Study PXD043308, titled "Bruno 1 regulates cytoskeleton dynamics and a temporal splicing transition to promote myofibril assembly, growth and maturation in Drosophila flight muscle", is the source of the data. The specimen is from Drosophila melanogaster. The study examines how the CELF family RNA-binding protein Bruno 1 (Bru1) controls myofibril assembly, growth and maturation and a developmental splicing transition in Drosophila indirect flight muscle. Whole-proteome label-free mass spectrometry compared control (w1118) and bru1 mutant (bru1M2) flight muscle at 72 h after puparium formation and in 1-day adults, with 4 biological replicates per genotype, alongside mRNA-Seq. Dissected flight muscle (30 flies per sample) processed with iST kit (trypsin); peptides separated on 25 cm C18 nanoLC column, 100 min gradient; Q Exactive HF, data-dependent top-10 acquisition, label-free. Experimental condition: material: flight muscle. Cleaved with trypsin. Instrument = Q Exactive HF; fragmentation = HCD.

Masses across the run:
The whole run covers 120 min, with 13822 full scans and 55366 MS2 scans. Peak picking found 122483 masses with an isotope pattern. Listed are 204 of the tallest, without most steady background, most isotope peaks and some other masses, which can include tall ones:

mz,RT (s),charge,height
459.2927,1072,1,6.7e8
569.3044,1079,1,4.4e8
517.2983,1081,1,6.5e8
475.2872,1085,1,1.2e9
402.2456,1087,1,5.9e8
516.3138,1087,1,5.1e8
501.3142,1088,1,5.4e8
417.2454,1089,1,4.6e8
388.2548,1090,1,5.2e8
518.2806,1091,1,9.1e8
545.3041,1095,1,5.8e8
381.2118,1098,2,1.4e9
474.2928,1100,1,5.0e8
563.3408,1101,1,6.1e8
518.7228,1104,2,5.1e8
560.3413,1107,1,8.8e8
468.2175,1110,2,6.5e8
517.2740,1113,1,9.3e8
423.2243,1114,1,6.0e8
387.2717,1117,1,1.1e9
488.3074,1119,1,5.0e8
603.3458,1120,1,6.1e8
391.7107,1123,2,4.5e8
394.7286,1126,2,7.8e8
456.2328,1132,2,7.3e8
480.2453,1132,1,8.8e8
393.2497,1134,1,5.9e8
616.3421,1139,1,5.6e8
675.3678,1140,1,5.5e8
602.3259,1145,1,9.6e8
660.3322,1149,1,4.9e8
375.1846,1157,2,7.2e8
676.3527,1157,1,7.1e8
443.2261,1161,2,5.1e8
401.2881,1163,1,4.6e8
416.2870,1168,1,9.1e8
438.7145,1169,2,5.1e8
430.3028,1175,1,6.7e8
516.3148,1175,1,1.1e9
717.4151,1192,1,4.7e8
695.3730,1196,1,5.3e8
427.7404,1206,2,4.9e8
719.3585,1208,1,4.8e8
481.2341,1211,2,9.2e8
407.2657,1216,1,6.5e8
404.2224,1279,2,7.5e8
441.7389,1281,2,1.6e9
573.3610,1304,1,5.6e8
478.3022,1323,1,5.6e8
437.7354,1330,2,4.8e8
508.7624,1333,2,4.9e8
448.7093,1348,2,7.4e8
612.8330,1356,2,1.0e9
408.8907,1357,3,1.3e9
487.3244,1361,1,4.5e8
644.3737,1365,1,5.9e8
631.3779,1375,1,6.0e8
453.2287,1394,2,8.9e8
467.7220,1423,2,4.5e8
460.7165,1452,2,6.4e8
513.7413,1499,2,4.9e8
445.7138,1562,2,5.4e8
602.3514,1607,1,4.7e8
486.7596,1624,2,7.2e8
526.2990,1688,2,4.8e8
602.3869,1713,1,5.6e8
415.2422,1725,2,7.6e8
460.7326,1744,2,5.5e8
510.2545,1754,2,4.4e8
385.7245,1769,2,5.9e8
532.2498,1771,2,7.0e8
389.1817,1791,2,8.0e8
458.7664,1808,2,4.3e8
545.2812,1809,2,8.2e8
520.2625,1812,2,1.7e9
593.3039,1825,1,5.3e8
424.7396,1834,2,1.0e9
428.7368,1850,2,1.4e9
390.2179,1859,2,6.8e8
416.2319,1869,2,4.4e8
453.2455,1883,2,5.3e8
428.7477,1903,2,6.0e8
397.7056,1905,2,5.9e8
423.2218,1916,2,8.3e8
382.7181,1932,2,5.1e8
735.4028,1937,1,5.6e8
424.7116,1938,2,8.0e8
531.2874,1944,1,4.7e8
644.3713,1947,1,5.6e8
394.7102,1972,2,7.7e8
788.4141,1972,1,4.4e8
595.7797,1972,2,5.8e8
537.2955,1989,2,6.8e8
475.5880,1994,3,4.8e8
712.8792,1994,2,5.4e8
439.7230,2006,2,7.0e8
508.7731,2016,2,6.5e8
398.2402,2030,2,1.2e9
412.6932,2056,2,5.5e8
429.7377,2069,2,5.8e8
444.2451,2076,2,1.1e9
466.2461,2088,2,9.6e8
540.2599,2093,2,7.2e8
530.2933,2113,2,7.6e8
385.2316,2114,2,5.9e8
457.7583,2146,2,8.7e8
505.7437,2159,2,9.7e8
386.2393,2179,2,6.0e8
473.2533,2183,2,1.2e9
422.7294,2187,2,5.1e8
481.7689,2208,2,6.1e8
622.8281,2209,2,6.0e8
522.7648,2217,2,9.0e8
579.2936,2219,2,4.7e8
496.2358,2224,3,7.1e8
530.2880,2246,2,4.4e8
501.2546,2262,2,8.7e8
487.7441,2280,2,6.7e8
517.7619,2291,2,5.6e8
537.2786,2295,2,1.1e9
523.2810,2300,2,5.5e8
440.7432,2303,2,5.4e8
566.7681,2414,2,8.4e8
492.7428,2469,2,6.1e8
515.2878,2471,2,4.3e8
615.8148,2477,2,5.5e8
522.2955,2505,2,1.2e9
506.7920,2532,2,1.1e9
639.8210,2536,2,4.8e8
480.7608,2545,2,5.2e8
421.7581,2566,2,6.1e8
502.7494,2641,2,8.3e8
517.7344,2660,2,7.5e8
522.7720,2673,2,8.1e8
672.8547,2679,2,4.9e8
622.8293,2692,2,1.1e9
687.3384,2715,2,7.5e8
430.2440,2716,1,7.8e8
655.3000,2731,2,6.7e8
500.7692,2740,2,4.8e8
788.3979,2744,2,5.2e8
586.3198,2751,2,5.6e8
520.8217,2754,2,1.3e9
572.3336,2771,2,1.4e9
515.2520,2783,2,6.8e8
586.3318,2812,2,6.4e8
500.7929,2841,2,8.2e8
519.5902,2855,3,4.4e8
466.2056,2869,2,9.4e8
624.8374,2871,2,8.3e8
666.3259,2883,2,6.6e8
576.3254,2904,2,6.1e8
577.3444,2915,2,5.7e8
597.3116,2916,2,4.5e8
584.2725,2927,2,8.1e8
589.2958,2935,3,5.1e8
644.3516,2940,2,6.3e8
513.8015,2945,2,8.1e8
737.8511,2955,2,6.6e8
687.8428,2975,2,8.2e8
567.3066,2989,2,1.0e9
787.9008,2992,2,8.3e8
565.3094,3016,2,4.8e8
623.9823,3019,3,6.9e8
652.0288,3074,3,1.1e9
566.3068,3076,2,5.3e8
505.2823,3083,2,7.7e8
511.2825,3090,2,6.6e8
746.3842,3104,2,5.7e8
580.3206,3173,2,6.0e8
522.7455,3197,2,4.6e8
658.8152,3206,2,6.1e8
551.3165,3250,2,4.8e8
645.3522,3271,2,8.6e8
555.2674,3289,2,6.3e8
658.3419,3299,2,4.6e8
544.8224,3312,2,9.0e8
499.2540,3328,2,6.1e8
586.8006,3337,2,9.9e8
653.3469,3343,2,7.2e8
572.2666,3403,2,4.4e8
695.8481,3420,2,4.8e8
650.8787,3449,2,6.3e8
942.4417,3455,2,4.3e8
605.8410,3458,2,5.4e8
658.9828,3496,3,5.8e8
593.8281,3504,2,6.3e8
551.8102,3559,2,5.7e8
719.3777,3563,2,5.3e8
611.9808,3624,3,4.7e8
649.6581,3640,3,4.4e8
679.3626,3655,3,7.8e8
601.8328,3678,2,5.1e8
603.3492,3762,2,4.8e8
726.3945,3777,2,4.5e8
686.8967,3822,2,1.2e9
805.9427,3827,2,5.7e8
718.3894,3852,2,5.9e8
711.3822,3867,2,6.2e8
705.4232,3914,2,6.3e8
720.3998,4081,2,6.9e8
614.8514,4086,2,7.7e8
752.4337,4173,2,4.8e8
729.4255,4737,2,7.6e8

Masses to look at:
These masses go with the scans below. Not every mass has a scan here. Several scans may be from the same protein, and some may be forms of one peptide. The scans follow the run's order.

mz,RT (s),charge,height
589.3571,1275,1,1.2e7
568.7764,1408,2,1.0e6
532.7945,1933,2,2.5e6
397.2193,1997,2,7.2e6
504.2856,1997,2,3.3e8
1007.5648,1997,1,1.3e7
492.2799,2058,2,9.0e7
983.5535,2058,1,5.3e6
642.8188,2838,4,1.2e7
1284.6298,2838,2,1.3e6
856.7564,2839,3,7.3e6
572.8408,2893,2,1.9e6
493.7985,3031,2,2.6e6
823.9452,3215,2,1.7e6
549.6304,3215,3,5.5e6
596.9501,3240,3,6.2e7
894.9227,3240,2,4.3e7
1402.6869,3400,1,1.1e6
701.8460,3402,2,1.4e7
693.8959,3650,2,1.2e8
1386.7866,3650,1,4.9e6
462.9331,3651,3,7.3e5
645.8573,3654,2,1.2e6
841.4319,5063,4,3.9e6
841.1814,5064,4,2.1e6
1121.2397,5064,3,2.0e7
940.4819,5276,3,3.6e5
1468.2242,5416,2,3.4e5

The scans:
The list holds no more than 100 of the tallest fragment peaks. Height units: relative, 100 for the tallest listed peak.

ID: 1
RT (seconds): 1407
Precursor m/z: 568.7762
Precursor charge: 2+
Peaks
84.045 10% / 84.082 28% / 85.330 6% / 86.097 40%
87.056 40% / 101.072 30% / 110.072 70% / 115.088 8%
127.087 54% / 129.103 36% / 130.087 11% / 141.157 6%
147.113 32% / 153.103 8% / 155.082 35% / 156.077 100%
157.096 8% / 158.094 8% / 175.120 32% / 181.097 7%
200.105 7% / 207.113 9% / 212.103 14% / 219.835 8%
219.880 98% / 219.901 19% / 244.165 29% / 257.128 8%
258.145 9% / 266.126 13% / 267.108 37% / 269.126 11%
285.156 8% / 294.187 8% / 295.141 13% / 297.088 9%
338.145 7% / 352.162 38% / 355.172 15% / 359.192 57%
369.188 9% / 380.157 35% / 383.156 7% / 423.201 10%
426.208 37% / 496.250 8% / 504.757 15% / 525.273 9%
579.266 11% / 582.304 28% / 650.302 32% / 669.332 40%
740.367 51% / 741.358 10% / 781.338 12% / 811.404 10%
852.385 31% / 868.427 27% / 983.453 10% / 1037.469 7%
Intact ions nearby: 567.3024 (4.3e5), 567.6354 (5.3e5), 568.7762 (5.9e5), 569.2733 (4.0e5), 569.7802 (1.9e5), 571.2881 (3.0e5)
Candidate peptides:
- GPNGAASGVAAQH, probability 0.99
Source protein: Pyruvate dehydrogenase E1 component subunit beta, mitochondrial (Pdhb, Q7K5K3)
Ions assigned: 156.077 y1 | 110.072 imm(H) | 127.087 a2 | 740.367 y8 | 669.332 y7 | 87.056 imm(N) | 267.108 y2-NH3 | 426.208 y4 | 129.103 int. GV-CO | 155.082 b2 | 380.157 b5-NH3 | 101.072 imm(Q) | 582.304 y6 | 868.427 y10 | 355.172 y3 | 212.103 int. PN | 266.126 y2-H2O | 269.126 b3 | 811.404 y9 | 84.045 imm(Q-NH3) | 525.273 y5 | 157.096 int. GV | 338.145 y3-NH3

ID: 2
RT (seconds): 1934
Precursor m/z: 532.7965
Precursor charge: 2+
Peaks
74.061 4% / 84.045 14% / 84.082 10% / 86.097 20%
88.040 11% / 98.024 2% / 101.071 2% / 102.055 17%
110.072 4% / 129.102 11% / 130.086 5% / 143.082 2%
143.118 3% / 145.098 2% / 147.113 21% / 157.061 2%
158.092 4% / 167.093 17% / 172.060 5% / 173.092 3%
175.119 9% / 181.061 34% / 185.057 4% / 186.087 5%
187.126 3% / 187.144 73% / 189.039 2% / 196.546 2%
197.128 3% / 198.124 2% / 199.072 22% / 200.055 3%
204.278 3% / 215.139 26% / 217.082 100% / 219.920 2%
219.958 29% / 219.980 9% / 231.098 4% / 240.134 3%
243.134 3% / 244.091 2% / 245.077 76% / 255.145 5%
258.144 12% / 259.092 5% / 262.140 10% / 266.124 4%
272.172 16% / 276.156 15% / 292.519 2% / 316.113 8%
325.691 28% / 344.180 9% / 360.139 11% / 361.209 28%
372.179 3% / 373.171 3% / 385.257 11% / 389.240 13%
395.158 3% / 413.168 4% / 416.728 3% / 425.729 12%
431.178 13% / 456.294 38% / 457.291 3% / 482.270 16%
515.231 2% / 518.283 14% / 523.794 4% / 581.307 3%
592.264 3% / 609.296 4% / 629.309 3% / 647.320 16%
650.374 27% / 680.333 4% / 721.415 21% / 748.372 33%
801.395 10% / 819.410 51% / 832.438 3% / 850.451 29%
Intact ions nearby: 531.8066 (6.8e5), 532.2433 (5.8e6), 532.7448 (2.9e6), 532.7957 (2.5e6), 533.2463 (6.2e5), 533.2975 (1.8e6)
Candidate peptides:
- TLEAH(+57.02)ALPR, probability 0.90
Source protein: Pyruvate dehydrogenase E1 component subunit beta, mitochondrial (Pdhb, Q7K5K3)
Ions assigned: 187.144 a2 | 456.294 y4 | 850.451 y7 | 325.691 y5²⁺ | 361.209 y6²⁺ | 650.374 y5 | 215.139 b2 | 721.415 y6 | 86.097 imm(L/I) | 102.055 imm(E) | 272.172 y2 | 482.270 y8²⁺ | 84.045 imm(E-H2O) | 425.729 y7²⁺ | 385.257 y3 | 344.180 b3 | 175.119 y1 | 255.145 y2-NH3 | 110.072 imm(H) | 609.296 b5 | 158.092 y1-NH3 | 680.333 b6 | 74.061 a1 | 523.794 precursor-H2O²⁺ | 581.307 a5 | 197.128 b2-H2O | 832.438 y7-H2O | 416.728 y7-H2O²⁺

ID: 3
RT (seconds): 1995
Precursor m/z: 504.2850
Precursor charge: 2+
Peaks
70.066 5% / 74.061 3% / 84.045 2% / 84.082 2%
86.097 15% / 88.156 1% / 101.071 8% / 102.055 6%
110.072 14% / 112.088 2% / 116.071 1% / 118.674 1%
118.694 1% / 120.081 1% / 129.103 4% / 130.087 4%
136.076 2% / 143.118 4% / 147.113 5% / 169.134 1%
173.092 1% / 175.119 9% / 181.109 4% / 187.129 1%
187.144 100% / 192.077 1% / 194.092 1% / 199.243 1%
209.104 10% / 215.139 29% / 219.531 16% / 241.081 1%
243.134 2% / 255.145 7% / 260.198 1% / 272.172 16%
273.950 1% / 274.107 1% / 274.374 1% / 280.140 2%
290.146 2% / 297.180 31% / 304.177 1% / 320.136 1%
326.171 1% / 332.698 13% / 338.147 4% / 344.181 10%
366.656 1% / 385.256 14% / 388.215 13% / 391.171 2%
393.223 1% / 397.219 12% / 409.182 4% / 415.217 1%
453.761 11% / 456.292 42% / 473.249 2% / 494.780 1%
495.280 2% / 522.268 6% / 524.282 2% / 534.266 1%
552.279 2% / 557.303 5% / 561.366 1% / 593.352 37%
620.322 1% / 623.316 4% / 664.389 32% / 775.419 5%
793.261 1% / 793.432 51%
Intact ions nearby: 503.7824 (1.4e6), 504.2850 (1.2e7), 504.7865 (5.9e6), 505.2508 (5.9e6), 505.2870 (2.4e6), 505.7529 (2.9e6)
Compared with scan 2, the neutral mass is about 57.02 Da lighter. Shared peaks include scan 2's b2, b3, y1, y2, y3 and y4. Moved by the same mass, divided by the ion's charge: scan 2's b5 to 552.279, b6 to 623.316, y5 to 593.352, y5²⁺ to 297.180, y6 to 664.389.
Candidate peptides:
- TLEAHALPR, probability 0.99
Source protein: Pyruvate dehydrogenase E1 component subunit beta, mitochondrial (Pdhb, Q7K5K3)
Ions assigned: 187.144 a2 | 793.432 y7 | 456.292 y4 | 593.352 y5 | 664.389 y6 | 297.180 y5²⁺ | 215.139 b2 | 272.172 y2 | 86.097 imm(L/I) | 110.072 imm(H) | 385.256 y3 | 332.698 y6²⁺ | 388.215 y7-H2O²⁺ | 397.219 y7²⁺ | 453.761 y8²⁺ | 344.181 b3 | 209.104 int. AH | 175.119 y1 | 255.145 y2-NH3 | 102.055 imm(E) | 70.066 imm(P) | 775.419 y7-H2O | 409.182 int. EAHA | 623.316 b6 | 338.147 int. EAH | 181.109 int. AH-CO | 74.061 a1 | 524.282 a5 | 552.279 b5 | 112.088 imm(R-NH3) | 84.045 imm(E-H2O) | 495.280 precursor-H2O²⁺ | 280.140 int. AHA | 243.134 int. LE | 320.136 int. EAH-H2O | 415.217 b4 | 393.223 int. AHAL | 326.171 b3-H2O | 534.266 b5-H2O

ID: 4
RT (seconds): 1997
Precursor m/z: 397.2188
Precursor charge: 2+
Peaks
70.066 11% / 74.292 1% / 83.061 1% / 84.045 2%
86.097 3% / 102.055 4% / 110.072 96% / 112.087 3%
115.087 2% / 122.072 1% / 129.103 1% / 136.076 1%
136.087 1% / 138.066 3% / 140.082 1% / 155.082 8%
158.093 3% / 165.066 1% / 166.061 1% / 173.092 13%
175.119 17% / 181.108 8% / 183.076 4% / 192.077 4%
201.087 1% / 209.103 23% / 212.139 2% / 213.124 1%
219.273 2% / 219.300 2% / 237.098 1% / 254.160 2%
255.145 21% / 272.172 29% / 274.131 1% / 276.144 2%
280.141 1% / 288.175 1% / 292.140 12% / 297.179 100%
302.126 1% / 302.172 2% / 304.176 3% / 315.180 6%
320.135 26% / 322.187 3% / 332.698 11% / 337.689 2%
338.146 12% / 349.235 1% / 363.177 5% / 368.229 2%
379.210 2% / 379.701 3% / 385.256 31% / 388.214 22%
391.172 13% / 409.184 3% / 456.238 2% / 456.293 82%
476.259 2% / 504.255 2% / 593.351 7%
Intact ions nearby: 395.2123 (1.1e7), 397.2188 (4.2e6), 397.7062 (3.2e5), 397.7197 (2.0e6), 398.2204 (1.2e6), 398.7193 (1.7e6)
Against scan 3, the neutral mass is about 214.13 Da lighter. The two peak together, so the shorter may have broken off the longer in the ion source. The peaks in common include scan 3's y1, y2, y3, y4, y5, y5²⁺ and y6²⁺. Moved by the same mass: scan 3's b4 to 201.087 (b2 here), b5 to 338.146 (b3 here), b6 to 409.184 (b4 here).
Candidate peptides:
- EAHALPR, probability 0.99
Source protein: Pyruvate dehydrogenase E1 component subunit beta, mitochondrial (Pdhb, Q7K5K3)
Ions assigned: 297.179 y5²⁺ | 110.072 imm(H) | 456.293 y4 | 385.256 y3 | 272.172 y2 | 320.135 b3-H2O | 209.103 int. AH | 388.214 precursor-H2O²⁺ | 255.145 y2-NH3 | 175.119 y1 | 391.172 b4-H2O | 173.092 a2 | 338.146 b3 | 332.698 y6²⁺ | 70.066 imm(P) | 181.108 int. AH-CO | 593.351 y5 | 102.055 a1 | 183.076 b2-H2O | 322.187 int. HAL | 112.087 imm(R-NH3) | 409.184 b4 | 86.097 imm(L/I) | 158.093 y1-NH3 | 504.255 b5-H2O | 84.045 imm(E-H2O) | 368.229 y3-NH3 | 254.160 y2-H2O | 201.087 b2 | 280.141 int. AHA

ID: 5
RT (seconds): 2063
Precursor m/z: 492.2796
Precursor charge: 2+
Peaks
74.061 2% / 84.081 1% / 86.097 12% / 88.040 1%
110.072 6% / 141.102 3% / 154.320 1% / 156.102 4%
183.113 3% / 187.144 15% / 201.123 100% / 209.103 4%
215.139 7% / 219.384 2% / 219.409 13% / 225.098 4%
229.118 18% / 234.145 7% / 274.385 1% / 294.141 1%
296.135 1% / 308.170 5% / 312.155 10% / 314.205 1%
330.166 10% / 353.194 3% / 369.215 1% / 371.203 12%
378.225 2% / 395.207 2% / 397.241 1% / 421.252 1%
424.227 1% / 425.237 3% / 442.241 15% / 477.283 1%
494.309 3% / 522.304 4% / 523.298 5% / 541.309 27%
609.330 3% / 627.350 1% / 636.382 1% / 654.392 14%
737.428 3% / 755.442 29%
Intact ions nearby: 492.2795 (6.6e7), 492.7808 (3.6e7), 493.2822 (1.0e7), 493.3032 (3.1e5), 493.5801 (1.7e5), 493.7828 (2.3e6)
Candidate peptides:
- DITLVAHSK, probability 0.99
Source protein: Pyruvate dehydrogenase E1 component subunit beta, mitochondrial (Pdhb, Q7K5K3)
Ions assigned: 201.123 a2 | 755.442 y7 | 541.309 y5 | 229.118 b2 | 187.144 int. IT-CO | 442.241 y4 | 654.392 y6 | 86.097 imm(L/I) | 371.203 y3 | 330.166 b3 | 312.155 b3-H2O | 215.139 int. IT | 234.145 y2 | 110.072 imm(H) | 308.170 int. VAH | 523.298 y5-H2O | 225.098 int. HS | 209.103 int. AH | 737.428 y7-H2O | 353.194 y3-H2O | 425.237 b4-H2O | 74.061 imm(T) | 378.225 y7²⁺ | 424.227 y4-H2O | 636.382 y6-H2O | 296.135 int. AHS | 369.215 y7-H2O²⁺ | 88.040 a1 | 314.205 int. TLV | 84.081 imm(K-NH3)

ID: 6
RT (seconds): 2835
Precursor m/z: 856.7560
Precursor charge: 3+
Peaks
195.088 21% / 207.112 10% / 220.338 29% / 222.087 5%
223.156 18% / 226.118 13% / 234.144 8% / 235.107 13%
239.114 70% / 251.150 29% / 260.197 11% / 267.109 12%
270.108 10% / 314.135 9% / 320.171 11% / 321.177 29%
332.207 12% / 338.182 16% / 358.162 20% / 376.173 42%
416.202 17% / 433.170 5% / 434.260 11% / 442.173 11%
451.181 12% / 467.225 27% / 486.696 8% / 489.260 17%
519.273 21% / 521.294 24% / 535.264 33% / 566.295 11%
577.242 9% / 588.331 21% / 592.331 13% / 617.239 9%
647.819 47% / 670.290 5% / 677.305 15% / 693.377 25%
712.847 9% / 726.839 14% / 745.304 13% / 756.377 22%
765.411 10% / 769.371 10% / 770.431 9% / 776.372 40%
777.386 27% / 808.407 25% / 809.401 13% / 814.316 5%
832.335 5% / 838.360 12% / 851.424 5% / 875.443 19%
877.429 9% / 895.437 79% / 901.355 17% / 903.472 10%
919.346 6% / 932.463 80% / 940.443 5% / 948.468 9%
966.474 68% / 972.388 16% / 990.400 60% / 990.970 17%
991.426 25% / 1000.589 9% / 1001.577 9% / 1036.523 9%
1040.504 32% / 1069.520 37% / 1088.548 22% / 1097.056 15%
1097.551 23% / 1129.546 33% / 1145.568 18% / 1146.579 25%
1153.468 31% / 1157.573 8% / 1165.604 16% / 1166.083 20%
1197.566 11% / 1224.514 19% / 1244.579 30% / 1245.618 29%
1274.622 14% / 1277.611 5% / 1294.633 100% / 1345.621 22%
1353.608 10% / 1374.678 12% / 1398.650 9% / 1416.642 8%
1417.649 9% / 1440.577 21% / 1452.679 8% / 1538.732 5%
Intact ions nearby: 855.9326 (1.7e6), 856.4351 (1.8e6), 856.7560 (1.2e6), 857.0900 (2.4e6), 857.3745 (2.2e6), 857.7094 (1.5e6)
Candidate peptides:
- THHLVTVENGWPQHGVGAEIC(+57.02)AR, probability 0.99
Source protein: Pyruvate dehydrogenase E1 component subunit beta, mitochondrial (Pdhb, Q7K5K3)
Ions assigned: 1294.633 y12 | 932.463 y9 | 239.114 b2 | 647.819 y12²⁺ | 376.173 b3 | 776.372 y7 | 1069.520 y10 | 535.264 y10²⁺ | 1040.504 y19²⁺ | 777.386 y21³⁺ | 1097.551 y20²⁺ isotope | 1088.548 b10 | 519.273 y4 | 588.331 b5 | 358.162 b3-H2O | 875.443 y8 | 489.260 b4 | 990.970 y18²⁺ | 1097.056 y20²⁺ | 1274.622 b11 | 769.371 y14²⁺ | 770.431 b7-H2O | 1277.611 y12-NH3 | 940.443 y17²⁺

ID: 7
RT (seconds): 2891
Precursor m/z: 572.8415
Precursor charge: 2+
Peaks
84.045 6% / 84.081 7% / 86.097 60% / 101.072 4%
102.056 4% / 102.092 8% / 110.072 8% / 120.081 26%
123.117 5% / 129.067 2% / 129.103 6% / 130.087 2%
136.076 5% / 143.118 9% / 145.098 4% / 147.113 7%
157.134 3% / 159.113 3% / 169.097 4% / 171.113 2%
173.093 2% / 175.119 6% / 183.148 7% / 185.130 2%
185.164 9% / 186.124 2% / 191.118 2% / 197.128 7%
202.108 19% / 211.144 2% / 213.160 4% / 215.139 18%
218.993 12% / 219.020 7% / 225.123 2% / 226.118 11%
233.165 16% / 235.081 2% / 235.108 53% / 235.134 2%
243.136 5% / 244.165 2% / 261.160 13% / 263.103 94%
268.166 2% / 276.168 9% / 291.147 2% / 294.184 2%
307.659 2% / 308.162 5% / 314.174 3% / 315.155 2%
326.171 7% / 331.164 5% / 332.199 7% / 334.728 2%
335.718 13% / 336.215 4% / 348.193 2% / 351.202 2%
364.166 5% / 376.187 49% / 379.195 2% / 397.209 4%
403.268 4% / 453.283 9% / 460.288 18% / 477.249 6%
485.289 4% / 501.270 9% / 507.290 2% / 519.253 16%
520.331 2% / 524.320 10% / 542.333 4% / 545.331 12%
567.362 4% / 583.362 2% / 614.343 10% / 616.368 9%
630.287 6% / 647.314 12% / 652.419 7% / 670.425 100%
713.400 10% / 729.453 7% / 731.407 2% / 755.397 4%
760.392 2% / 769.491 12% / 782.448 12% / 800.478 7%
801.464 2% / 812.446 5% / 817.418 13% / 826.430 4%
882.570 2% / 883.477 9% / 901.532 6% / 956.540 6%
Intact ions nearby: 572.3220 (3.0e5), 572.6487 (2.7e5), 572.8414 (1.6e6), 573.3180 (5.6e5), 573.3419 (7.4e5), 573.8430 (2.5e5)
Candidate peptides:
- DFLVPIGK(+57.02)AK, probability 0.75
Source protein: Pyruvate dehydrogenase E1 component subunit beta, mitochondrial (Pdhb, Q7K5K3), if the peptide is right
Ions assigned: 670.425 y6 | 263.103 b2 | 86.097 imm(L/I) | 235.108 a2 | 376.187 b3 | 120.081 imm(F) | 460.288 y4 | 233.165 int. FL-CO | 335.718 y6²⁺ | 261.160 int. FL | 769.491 y7 | 524.320 int. PIGK(+57.02)A | 453.283 int. PIGK(+57.02) | 143.118 int. IG-CO | 185.164 int. LV-CO | 197.128 int. VP | 84.081 imm(K-NH3) | 147.113 y1 | 183.148 int. PI-CO | 129.103 y1-H2O | 403.268 y3 | 213.160 int. LV | 211.144 int. PI | 882.570 y8 | 171.113 int. IG | 268.166 int. PIG | 130.087 y1-NH3 | 348.193 a3

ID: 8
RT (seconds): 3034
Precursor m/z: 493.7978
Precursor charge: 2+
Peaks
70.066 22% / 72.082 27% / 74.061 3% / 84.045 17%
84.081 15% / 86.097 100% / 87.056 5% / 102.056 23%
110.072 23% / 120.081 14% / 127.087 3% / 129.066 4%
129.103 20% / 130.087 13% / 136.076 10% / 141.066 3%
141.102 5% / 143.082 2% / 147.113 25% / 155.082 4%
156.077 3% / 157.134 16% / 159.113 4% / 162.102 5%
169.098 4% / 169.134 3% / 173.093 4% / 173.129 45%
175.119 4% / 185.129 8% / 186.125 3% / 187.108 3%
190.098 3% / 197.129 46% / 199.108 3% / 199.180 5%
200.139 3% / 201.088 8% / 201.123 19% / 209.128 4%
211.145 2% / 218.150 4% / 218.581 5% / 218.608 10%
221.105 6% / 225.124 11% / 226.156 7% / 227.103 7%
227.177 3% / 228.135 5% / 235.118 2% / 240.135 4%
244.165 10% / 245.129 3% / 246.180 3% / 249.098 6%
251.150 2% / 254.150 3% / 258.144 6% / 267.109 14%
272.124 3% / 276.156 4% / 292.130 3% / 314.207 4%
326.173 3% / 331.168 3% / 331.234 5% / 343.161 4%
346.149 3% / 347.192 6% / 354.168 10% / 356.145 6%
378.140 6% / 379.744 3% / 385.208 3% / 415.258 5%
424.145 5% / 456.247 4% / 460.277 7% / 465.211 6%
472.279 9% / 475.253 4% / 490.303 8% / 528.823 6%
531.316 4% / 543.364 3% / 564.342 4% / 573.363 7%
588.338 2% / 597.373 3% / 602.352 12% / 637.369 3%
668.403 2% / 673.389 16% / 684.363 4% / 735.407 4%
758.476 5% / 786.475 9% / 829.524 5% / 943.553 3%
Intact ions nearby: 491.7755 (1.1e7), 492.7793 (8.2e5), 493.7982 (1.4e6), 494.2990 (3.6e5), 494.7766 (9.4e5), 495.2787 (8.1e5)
Candidate peptides:
- SLLAAAELAK, probability 0.99
Source protein: Pyruvate dehydrogenase E1 component subunit beta, mitochondrial (Pdhb, Q7K5K3)
Ions assigned: 86.097 imm(L/I) | 173.129 a2 | 147.113 y1 | 102.056 imm(E) | 129.103 y1-H2O | 201.123 b2 | 84.045 imm(E-H2O) | 673.389 y7 | 84.081 imm(K-NH3) | 130.087 y1-NH3 | 602.352 y6 | 786.475 y8 | 460.277 y4 | 331.234 y3 | 531.316 y5 | 314.207 b3 | 218.150 y2 | 343.161 int. AAAE | 385.208 int. AAEL | 200.139 y2-H2O | 272.124 int. AAE

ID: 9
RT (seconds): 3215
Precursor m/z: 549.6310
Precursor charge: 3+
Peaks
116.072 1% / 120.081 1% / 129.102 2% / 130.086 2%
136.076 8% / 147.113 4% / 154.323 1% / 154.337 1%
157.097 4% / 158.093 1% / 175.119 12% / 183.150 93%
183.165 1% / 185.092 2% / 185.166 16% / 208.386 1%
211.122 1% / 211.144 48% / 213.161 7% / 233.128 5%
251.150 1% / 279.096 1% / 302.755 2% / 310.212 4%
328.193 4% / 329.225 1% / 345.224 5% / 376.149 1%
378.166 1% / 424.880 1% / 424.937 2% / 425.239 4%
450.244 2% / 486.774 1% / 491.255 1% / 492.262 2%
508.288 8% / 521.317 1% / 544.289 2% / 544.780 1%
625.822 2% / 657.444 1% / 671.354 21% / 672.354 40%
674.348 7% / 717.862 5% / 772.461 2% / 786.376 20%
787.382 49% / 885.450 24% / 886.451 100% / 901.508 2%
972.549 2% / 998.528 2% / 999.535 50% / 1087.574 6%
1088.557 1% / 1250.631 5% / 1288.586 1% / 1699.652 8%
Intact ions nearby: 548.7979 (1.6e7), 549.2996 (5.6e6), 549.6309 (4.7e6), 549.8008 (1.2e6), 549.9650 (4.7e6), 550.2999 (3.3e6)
Candidate peptides:
- VLSPYDAEDARGLLK, probability 0.90
Source protein: Pyruvate dehydrogenase E1 component subunit beta, mitochondrial (Pdhb, Q7K5K3)
Ions assigned: 185.166 a2 | 136.076 imm(Y) | 674.348 y12²⁺ | 213.161 b2 | 1087.574 y10 | 717.862 y13²⁺ | 1250.631 y11 | 147.113 y1 | 625.822 y11²⁺ | 544.289 y10²⁺ | 130.086 y1-NH3 | 129.102 y1-H2O | 901.508 y8 | 972.549 y9 | 772.461 y7 | 329.225 y6²⁺ | 657.444 y6 | 486.774 y9²⁺

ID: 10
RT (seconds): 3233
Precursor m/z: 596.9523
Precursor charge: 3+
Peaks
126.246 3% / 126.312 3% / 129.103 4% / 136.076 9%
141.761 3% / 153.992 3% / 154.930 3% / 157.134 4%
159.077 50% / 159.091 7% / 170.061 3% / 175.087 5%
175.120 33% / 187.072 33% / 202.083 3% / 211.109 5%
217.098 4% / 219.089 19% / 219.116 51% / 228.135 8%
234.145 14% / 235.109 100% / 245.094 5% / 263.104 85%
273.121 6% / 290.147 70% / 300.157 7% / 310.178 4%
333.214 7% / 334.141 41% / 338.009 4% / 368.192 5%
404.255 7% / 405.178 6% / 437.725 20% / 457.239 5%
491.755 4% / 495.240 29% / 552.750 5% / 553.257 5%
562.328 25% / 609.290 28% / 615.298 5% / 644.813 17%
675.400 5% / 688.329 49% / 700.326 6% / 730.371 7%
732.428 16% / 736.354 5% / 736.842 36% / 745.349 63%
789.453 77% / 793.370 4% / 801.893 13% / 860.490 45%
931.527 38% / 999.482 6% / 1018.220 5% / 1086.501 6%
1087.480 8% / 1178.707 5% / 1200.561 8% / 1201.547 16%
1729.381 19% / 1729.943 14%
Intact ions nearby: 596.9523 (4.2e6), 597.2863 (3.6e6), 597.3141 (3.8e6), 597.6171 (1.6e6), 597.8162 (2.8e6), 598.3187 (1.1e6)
Candidate peptides:
- DALNSALDDELARDDR, probability 0.99
Source protein: Pyruvate dehydrogenase E1 component subunit beta, mitochondrial (Pdhb, Q7K5K3)
Ions assigned: 290.147 y2 | 745.349 y13²⁺ | 159.077 a2 | 688.329 y12²⁺ | 736.842 y13-NH3²⁺ | 175.120 y1 | 187.072 b2 | 495.240 y8²⁺ | 609.290 y10²⁺ | 437.725 y7²⁺ | 644.813 y11²⁺ | 801.893 y14²⁺ | 1087.480 y9-NH3 | 1200.561 y10-NH3 | 228.135 int. LN | 300.157 b3 | 405.178 y3 | 273.121 y2-NH3 | 553.257 y9²⁺ isotope | 552.750 y9²⁺ | 202.083 int. NS
Looks chimeric with: DFAAGGISAAVSK [z=2] - 234.145 y2 | 263.104 b2 | 333.214 y3 | 334.141 b3 | 404.255 y4 | 732.428 y8 | 789.453 y9 | 860.490 y10 | 931.527 y11

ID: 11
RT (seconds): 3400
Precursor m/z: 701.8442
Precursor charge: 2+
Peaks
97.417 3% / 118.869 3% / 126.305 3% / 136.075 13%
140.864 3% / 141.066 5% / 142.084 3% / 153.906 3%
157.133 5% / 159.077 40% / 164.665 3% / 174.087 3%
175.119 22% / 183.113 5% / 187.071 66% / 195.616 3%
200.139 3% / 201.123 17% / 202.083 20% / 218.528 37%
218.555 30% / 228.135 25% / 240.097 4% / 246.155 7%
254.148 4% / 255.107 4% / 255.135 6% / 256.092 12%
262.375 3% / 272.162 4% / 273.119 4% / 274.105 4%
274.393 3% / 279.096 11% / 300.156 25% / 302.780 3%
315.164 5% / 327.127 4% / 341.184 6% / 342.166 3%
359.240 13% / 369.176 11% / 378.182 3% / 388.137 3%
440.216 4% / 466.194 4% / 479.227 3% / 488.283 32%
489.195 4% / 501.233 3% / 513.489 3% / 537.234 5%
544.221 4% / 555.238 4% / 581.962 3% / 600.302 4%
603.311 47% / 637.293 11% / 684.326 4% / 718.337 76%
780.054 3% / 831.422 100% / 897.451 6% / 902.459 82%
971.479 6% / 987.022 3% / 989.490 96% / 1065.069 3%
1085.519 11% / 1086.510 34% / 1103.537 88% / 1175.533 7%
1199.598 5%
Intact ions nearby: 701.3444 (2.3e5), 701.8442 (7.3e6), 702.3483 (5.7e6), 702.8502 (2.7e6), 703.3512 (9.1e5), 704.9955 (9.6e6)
Relative to scan 10, this peptide measures about 386.16 Da lighter. Recurring here: scan 10's b2, b3 and y1.
Candidate peptides:
- DALNSALDDELAR, probability 0.99
Source protein: Pyruvate dehydrogenase E1 component subunit beta, mitochondrial (Pdhb, Q7K5K3)
Ions assigned: 831.422 y7 | 989.490 y9 | 1103.537 y10 | 902.459 y8 | 718.337 y6 | 187.071 b2 | 603.311 y5 | 159.077 a2 | 1086.510 y10-NH3 | 488.283 y4 | 228.135 int. LN | 300.156 b3 | 175.119 y1 | 202.083 int. NS | 359.240 y3 | 1085.519 y10-H2O | 246.155 y2 | 971.479 y9-H2O | 315.164 int. LNS | 1199.598 y11-NH3 | 255.107 int. NSA-H2O | 555.238 b6-NH3 | 272.162 a3 | 273.119 int. NSA | 600.302 y11-NH3²⁺ | 200.139 int. LN-CO | 501.233 b5 | 174.087 int. NS-CO

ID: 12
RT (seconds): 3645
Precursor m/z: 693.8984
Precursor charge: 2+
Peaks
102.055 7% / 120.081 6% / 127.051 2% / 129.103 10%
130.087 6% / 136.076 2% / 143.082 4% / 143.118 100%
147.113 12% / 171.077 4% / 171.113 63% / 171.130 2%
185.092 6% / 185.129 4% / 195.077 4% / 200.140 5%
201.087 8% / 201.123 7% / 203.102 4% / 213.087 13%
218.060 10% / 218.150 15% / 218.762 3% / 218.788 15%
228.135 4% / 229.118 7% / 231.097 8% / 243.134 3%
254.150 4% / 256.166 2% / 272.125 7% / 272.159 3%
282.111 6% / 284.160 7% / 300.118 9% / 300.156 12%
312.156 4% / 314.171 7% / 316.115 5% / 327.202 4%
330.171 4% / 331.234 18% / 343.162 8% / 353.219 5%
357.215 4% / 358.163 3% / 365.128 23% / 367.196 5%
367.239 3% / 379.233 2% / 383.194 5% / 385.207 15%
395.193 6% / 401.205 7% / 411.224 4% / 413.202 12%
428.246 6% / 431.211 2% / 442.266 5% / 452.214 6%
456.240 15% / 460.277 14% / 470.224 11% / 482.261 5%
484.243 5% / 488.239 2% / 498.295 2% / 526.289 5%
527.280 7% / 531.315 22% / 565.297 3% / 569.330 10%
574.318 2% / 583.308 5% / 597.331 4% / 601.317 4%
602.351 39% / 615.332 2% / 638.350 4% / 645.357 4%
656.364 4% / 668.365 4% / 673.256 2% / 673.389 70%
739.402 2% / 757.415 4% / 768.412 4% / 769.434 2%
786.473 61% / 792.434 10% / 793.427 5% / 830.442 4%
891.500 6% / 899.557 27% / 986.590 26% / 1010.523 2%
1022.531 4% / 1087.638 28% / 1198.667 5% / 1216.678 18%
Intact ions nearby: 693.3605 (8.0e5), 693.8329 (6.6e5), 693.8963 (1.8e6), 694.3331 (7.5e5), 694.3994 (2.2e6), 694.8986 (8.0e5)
Relative to scan 8, the neutral mass is about 400.20 Da heavier. The peaks in common include scan 8's y1, y2, y3, y4, y5, y6, y7 and y8. Shifted by that mass: that scan's b2 to 601.317 (b6 here).
Candidate peptides:
- AVETSLLAAAELAK, probability 0.99
Source protein: Pyruvate dehydrogenase E1 component subunit beta, mitochondrial (Pdhb, Q7K5K3)
Ions assigned: 143.118 a2 | 673.389 y7 | 171.113 b2 | 786.473 y8 | 602.351 y6 | 1087.638 y11 | 899.557 y9 | 986.590 y10 | 531.315 y5 | 1216.678 y12 | 331.234 y3 | 385.207 int. AAEL | 218.150 y2 | 460.277 y4 | 213.087 int. ET-H2O | 300.156 b3 | 147.113 y1 | 470.224 b5-H2O | 129.103 y1-H2O | 343.162 int. AAAE | 201.087 int. AE | 231.097 int. ET | 272.125 int. AAE | 401.205 b4 | 102.055 imm(E) | 314.171 int. AEL | 201.123 y2-NH3 | 229.118 int. VE | 130.087 y1-NH3 | 583.308 b6-H2O | 1198.667 y12-H2O | 383.194 b4-H2O | 200.140 y2-H2O | 442.266 y4-H2O | 203.102 int. ET-CO | 185.129 int. LA | 601.317 b6 | 327.202 int. LAAA | 656.364 y7-NH3 | 143.082 int. AA | 243.134 int. EL | 272.159 a3 | 256.166 int. LAA | 431.211 int. ETSL | 488.239 b5
Looks chimeric with: C(+57.02)GFMVFAAEQVK [z=2] - 218.060 b2 | 365.128 b3 | 574.318 y5 | 645.357 y6 | 891.500 y8 | 1022.531 y9

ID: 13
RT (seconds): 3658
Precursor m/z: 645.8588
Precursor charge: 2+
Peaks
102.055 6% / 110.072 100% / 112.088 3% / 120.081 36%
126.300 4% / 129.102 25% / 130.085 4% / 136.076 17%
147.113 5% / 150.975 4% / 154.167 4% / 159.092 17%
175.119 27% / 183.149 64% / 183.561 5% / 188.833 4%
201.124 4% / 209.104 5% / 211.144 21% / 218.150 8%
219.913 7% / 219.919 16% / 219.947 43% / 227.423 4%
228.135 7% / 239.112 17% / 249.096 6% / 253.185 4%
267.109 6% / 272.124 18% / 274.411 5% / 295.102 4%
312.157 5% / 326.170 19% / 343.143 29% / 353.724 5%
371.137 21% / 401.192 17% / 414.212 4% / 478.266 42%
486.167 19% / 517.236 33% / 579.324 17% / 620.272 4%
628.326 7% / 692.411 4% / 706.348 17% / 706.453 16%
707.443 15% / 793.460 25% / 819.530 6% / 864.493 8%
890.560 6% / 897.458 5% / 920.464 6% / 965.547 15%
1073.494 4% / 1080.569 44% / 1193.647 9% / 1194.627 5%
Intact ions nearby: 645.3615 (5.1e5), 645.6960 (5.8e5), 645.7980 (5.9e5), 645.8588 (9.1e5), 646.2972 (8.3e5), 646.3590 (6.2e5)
Candidate peptides:
- PLDTATIFASVR, probability 0.99
Source protein: Pyruvate dehydrogenase E1 component subunit beta, mitochondrial (Pdhb, Q7K5K3)
Ions assigned: 183.149 a2 | 1080.569 y10 | 120.081 imm(F) | 175.119 y1 | 793.460 y7 | 211.144 b2 | 326.170 b3 | 579.324 y5 | 965.547 y9 | 1193.647 y11 | 864.493 y8 | 692.411 y6 | 112.088 imm(R-NH3)

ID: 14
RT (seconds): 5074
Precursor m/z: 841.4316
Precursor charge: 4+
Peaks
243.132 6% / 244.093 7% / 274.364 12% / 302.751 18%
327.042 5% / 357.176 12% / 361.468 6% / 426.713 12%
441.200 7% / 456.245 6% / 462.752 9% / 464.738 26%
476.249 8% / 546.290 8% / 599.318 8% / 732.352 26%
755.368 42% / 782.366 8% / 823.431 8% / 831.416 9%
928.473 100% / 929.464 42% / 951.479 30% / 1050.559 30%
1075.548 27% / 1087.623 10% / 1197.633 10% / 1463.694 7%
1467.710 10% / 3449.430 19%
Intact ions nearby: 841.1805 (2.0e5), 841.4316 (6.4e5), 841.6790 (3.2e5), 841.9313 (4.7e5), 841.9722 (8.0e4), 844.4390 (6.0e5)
Candidate peptides:
- SAIRDPDPVVFLENELVYGTAFPVADNVADK selected as M+1, probability 0.85
Source protein: Pyruvate dehydrogenase E1 component subunit beta, mitochondrial (Pdhb, Q7K5K3)
Ions assigned: 928.473 y9 | 755.368 b7 | 1050.559 b10 | 951.479 b9 | 1075.548 y10 | 732.352 y7 | 464.738 y9²⁺ | 357.176 int. LEN | 426.713 b8²⁺ | 1467.710 y14 | 1197.633 b11 | 831.416 y8 | 546.290 y5 | 476.249 b9²⁺ | 599.318 b11²⁺ | 244.093 int. EN | 243.132 int. LE | 456.245 int. NELV

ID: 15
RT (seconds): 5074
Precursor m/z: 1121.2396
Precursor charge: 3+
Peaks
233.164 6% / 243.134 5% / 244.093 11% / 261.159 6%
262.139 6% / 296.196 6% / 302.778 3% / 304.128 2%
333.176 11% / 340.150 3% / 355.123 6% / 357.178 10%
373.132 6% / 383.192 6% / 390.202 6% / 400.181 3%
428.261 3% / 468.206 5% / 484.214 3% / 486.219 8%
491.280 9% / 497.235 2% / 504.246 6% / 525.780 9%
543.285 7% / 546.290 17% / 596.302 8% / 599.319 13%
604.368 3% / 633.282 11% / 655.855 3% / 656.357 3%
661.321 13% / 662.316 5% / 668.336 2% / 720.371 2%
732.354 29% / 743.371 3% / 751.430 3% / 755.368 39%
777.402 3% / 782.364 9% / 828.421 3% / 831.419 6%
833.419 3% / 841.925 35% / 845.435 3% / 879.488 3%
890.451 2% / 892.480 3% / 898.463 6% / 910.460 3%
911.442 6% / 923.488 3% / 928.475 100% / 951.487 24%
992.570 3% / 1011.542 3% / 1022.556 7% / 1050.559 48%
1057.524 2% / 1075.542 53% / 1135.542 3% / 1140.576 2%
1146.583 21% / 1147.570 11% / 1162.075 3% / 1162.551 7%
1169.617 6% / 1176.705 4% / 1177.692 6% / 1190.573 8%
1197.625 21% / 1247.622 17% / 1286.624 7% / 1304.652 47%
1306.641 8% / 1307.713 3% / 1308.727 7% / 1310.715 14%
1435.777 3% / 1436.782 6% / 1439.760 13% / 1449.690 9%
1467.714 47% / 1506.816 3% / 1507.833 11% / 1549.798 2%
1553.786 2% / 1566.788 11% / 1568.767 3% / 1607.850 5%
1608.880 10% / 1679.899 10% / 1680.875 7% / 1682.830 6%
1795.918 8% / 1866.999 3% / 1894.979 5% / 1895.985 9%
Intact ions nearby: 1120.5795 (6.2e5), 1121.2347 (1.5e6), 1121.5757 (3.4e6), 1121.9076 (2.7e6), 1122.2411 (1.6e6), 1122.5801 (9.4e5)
Candidate peptides:
- SAIRDPDPVVFLENELVYGTAFPVADNVADK, probability 0.99
Source protein: Pyruvate dehydrogenase E1 component subunit beta, mitochondrial (Pdhb, Q7K5K3)
Ions assigned: 928.475 y9 | 1075.542 y10 | 1050.559 b10 | 1467.714 y14 | 1304.652 y13 | 755.368 b7 | 841.925 b15²⁺ | 732.354 y7 | 951.487 b9 | 1146.583 y11 | 1197.625 b11 | 1247.622 y12 | 546.290 y5 | 1310.715 b12 | 1439.760 b13 | 599.319 b11²⁺ | 661.321 y6 | 1566.788 y15 | 333.176 y3 | 244.093 int. EN | 1147.570 y21-H2O²⁺ | 357.178 int. LEN | 525.780 b10²⁺ | 1449.690 y14-H2O | 1895.985 b17 isotope | 596.302 int. PVADNV | 1795.918 b16 | 486.219 int. LENE | 1286.624 y13-H2O | 543.285 b5 | 1022.556 a10 | 355.123 int. ENE-H2O | 898.463 b16²⁺ | 373.132 int. ENE | 1682.830 b15 | 296.196 int. PVV | 262.139 y2 | 831.419 y8 | 233.164 int. FL-CO | 911.442 y9-NH3 | 390.202 int. FLE | 261.159 int. FL | 504.246 int. FLEN | 383.192 int. PVAD | 1894.979 b17 | 243.134 int. LE | 400.181 int. VADN | 777.402 b14²⁺ | 656.357 b12²⁺ isotope | 655.855 b12²⁺ | 833.419 b15-NH3²⁺ | 1866.999 a17 | 923.488 a9 | 910.460 y9-H2O | 428.261 b4 | 484.214 int. RDPD | 1553.786 b14 | 497.235 int. PVADN | 1057.524 y10-H2O | 720.371 b13²⁺

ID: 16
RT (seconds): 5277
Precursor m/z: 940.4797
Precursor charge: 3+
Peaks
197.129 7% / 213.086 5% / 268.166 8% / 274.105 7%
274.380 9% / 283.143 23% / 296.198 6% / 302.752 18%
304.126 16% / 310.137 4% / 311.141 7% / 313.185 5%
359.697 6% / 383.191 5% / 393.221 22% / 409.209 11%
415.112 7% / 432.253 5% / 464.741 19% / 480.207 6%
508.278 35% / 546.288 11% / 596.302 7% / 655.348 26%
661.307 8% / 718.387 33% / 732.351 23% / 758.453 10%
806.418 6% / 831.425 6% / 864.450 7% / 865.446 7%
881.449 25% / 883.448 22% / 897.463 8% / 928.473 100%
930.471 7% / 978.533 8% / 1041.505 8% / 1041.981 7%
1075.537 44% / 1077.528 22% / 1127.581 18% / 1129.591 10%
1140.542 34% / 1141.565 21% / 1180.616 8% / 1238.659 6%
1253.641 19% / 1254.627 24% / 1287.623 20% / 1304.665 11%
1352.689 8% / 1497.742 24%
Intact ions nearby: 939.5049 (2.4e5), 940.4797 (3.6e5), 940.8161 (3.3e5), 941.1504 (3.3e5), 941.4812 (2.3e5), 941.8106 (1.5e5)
Relative to scan 15, this peptide measures about 542.28 Da lighter. The peaks in common include scan 15's y5, y6, y7, y8, y9, y10 and y13. Moved by the same mass: scan 15's b7 to 213.086 (b2 here), b9 to 409.209 (b4 here), b10 to 508.278 (b5 here), b11 to 655.348 (b6 here), b13 to 897.463 (b8 here).
Candidate peptides:
- PDPVVFLENELVYGTAFPVADNVADK, probability 0.99
Source protein: Pyruvate dehydrogenase E1 component subunit beta, mitochondrial (Pdhb, Q7K5K3)
Ions assigned: 928.473 y9 | 1075.537 y10 | 508.278 b5 | 1140.542 b10 | 655.348 b6 | 1497.742 b13-H2O | 732.351 y7 | 1287.623 y13-NH3 | 1253.641 b11 | 464.741 y9²⁺ | 1304.665 y13 | 409.209 b4 | 546.288 y5 | 268.166 int. PVA | 1352.689 b12 | 897.463 b8 | 661.307 y6 | 596.302 int. PVADNV | 197.129 int. PV | 831.425 y8 | 296.198 int. PVV | 383.191 int. PVAD | 213.086 b2 | 432.253 y4 | 310.137 b3

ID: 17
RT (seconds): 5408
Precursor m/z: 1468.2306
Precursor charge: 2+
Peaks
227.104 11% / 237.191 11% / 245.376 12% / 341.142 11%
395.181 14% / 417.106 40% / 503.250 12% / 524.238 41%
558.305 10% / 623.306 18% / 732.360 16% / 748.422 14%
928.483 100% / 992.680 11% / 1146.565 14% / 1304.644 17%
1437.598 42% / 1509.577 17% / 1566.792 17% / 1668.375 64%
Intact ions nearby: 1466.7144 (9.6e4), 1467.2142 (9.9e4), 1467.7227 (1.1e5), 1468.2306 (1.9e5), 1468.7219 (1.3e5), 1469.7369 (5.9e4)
Candidate peptides:
- DPDPVVFLENELVYGTAFPVADNVADK selected as M+1, probability 0.85
Source protein: Pyruvate dehydrogenase E1 component subunit beta, mitochondrial (Pdhb, Q7K5K3)
Ions assigned: 928.483 y9 | 524.238 b5 | 623.306 b6 | 1304.644 y13 | 1566.792 y15 | 732.360 y7 | 1146.565 y11

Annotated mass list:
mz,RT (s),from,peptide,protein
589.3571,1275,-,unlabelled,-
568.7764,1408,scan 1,GPNGAASGVAAQH,Pdhb
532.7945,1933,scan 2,TLEAH(+57.02)ALPR,Pdhb
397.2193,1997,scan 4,EAHALPR,Pdhb
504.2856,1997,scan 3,TLEAHALPR,Pdhb
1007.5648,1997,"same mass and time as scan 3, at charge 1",TLEAHALPR,Pdhb
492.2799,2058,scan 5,DITLVAHSK,Pdhb
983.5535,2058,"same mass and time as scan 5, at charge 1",DITLVAHSK,Pdhb
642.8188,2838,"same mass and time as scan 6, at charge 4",THHLVTVENGWPQHGVGAEIC(+57.02)AR,Pdhb
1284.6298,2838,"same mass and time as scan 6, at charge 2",THHLVTVENGWPQHGVGAEIC(+57.02)AR,Pdhb
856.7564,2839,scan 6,THHLVTVENGWPQHGVGAEIC(+57.02)AR,Pdhb
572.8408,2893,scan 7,DFLVPIGK(+57.02)AK (uncertain),"Pdhb, if the peptide is right"
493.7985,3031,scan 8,SLLAAAELAK,Pdhb
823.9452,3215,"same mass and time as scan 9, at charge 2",VLSPYDAEDARGLLK,Pdhb
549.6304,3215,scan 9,VLSPYDAEDARGLLK,Pdhb
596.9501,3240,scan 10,DALNSALDDELARDDR,Pdhb
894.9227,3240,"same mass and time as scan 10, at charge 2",DALNSALDDELARDDR,Pdhb
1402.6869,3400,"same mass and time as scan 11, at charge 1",DALNSALDDELAR,Pdhb
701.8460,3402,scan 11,DALNSALDDELAR,Pdhb
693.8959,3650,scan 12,AVETSLLAAAELAK,Pdhb
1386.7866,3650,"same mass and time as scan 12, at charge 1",AVETSLLAAAELAK,Pdhb
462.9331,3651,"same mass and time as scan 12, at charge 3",AVETSLLAAAELAK,Pdhb
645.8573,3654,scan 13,PLDTATIFASVR,Pdhb
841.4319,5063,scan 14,SAIRDPDPVVFLENELVYGTAFPVADNVADK selected as M+1,Pdhb
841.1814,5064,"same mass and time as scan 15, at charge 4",SAIRDPDPVVFLENELVYGTAFPVADNVADK,Pdhb
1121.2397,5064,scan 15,SAIRDPDPVVFLENELVYGTAFPVADNVADK,Pdhb
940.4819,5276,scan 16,PDPVVFLENELVYGTAFPVADNVADK,Pdhb
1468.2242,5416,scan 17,DPDPVVFLENELVYGTAFPVADNVADK selected as M+1,Pdhb

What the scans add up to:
- Scans 1, 2, 3, 4, 5, 6, 8, 9, 10, 11, 12, 13, 14, 15, 16 and 17: 14 peptides of Pyruvate dehydrogenase E1 component subunit beta, mitochondrial (Pdhb, Q7K5K3). These scans cover residues 33-48, 142-154, 170-215, 232-254, 269-280, 282-304 and 333-341 of its 365 residues. Scan 7 may belong here too.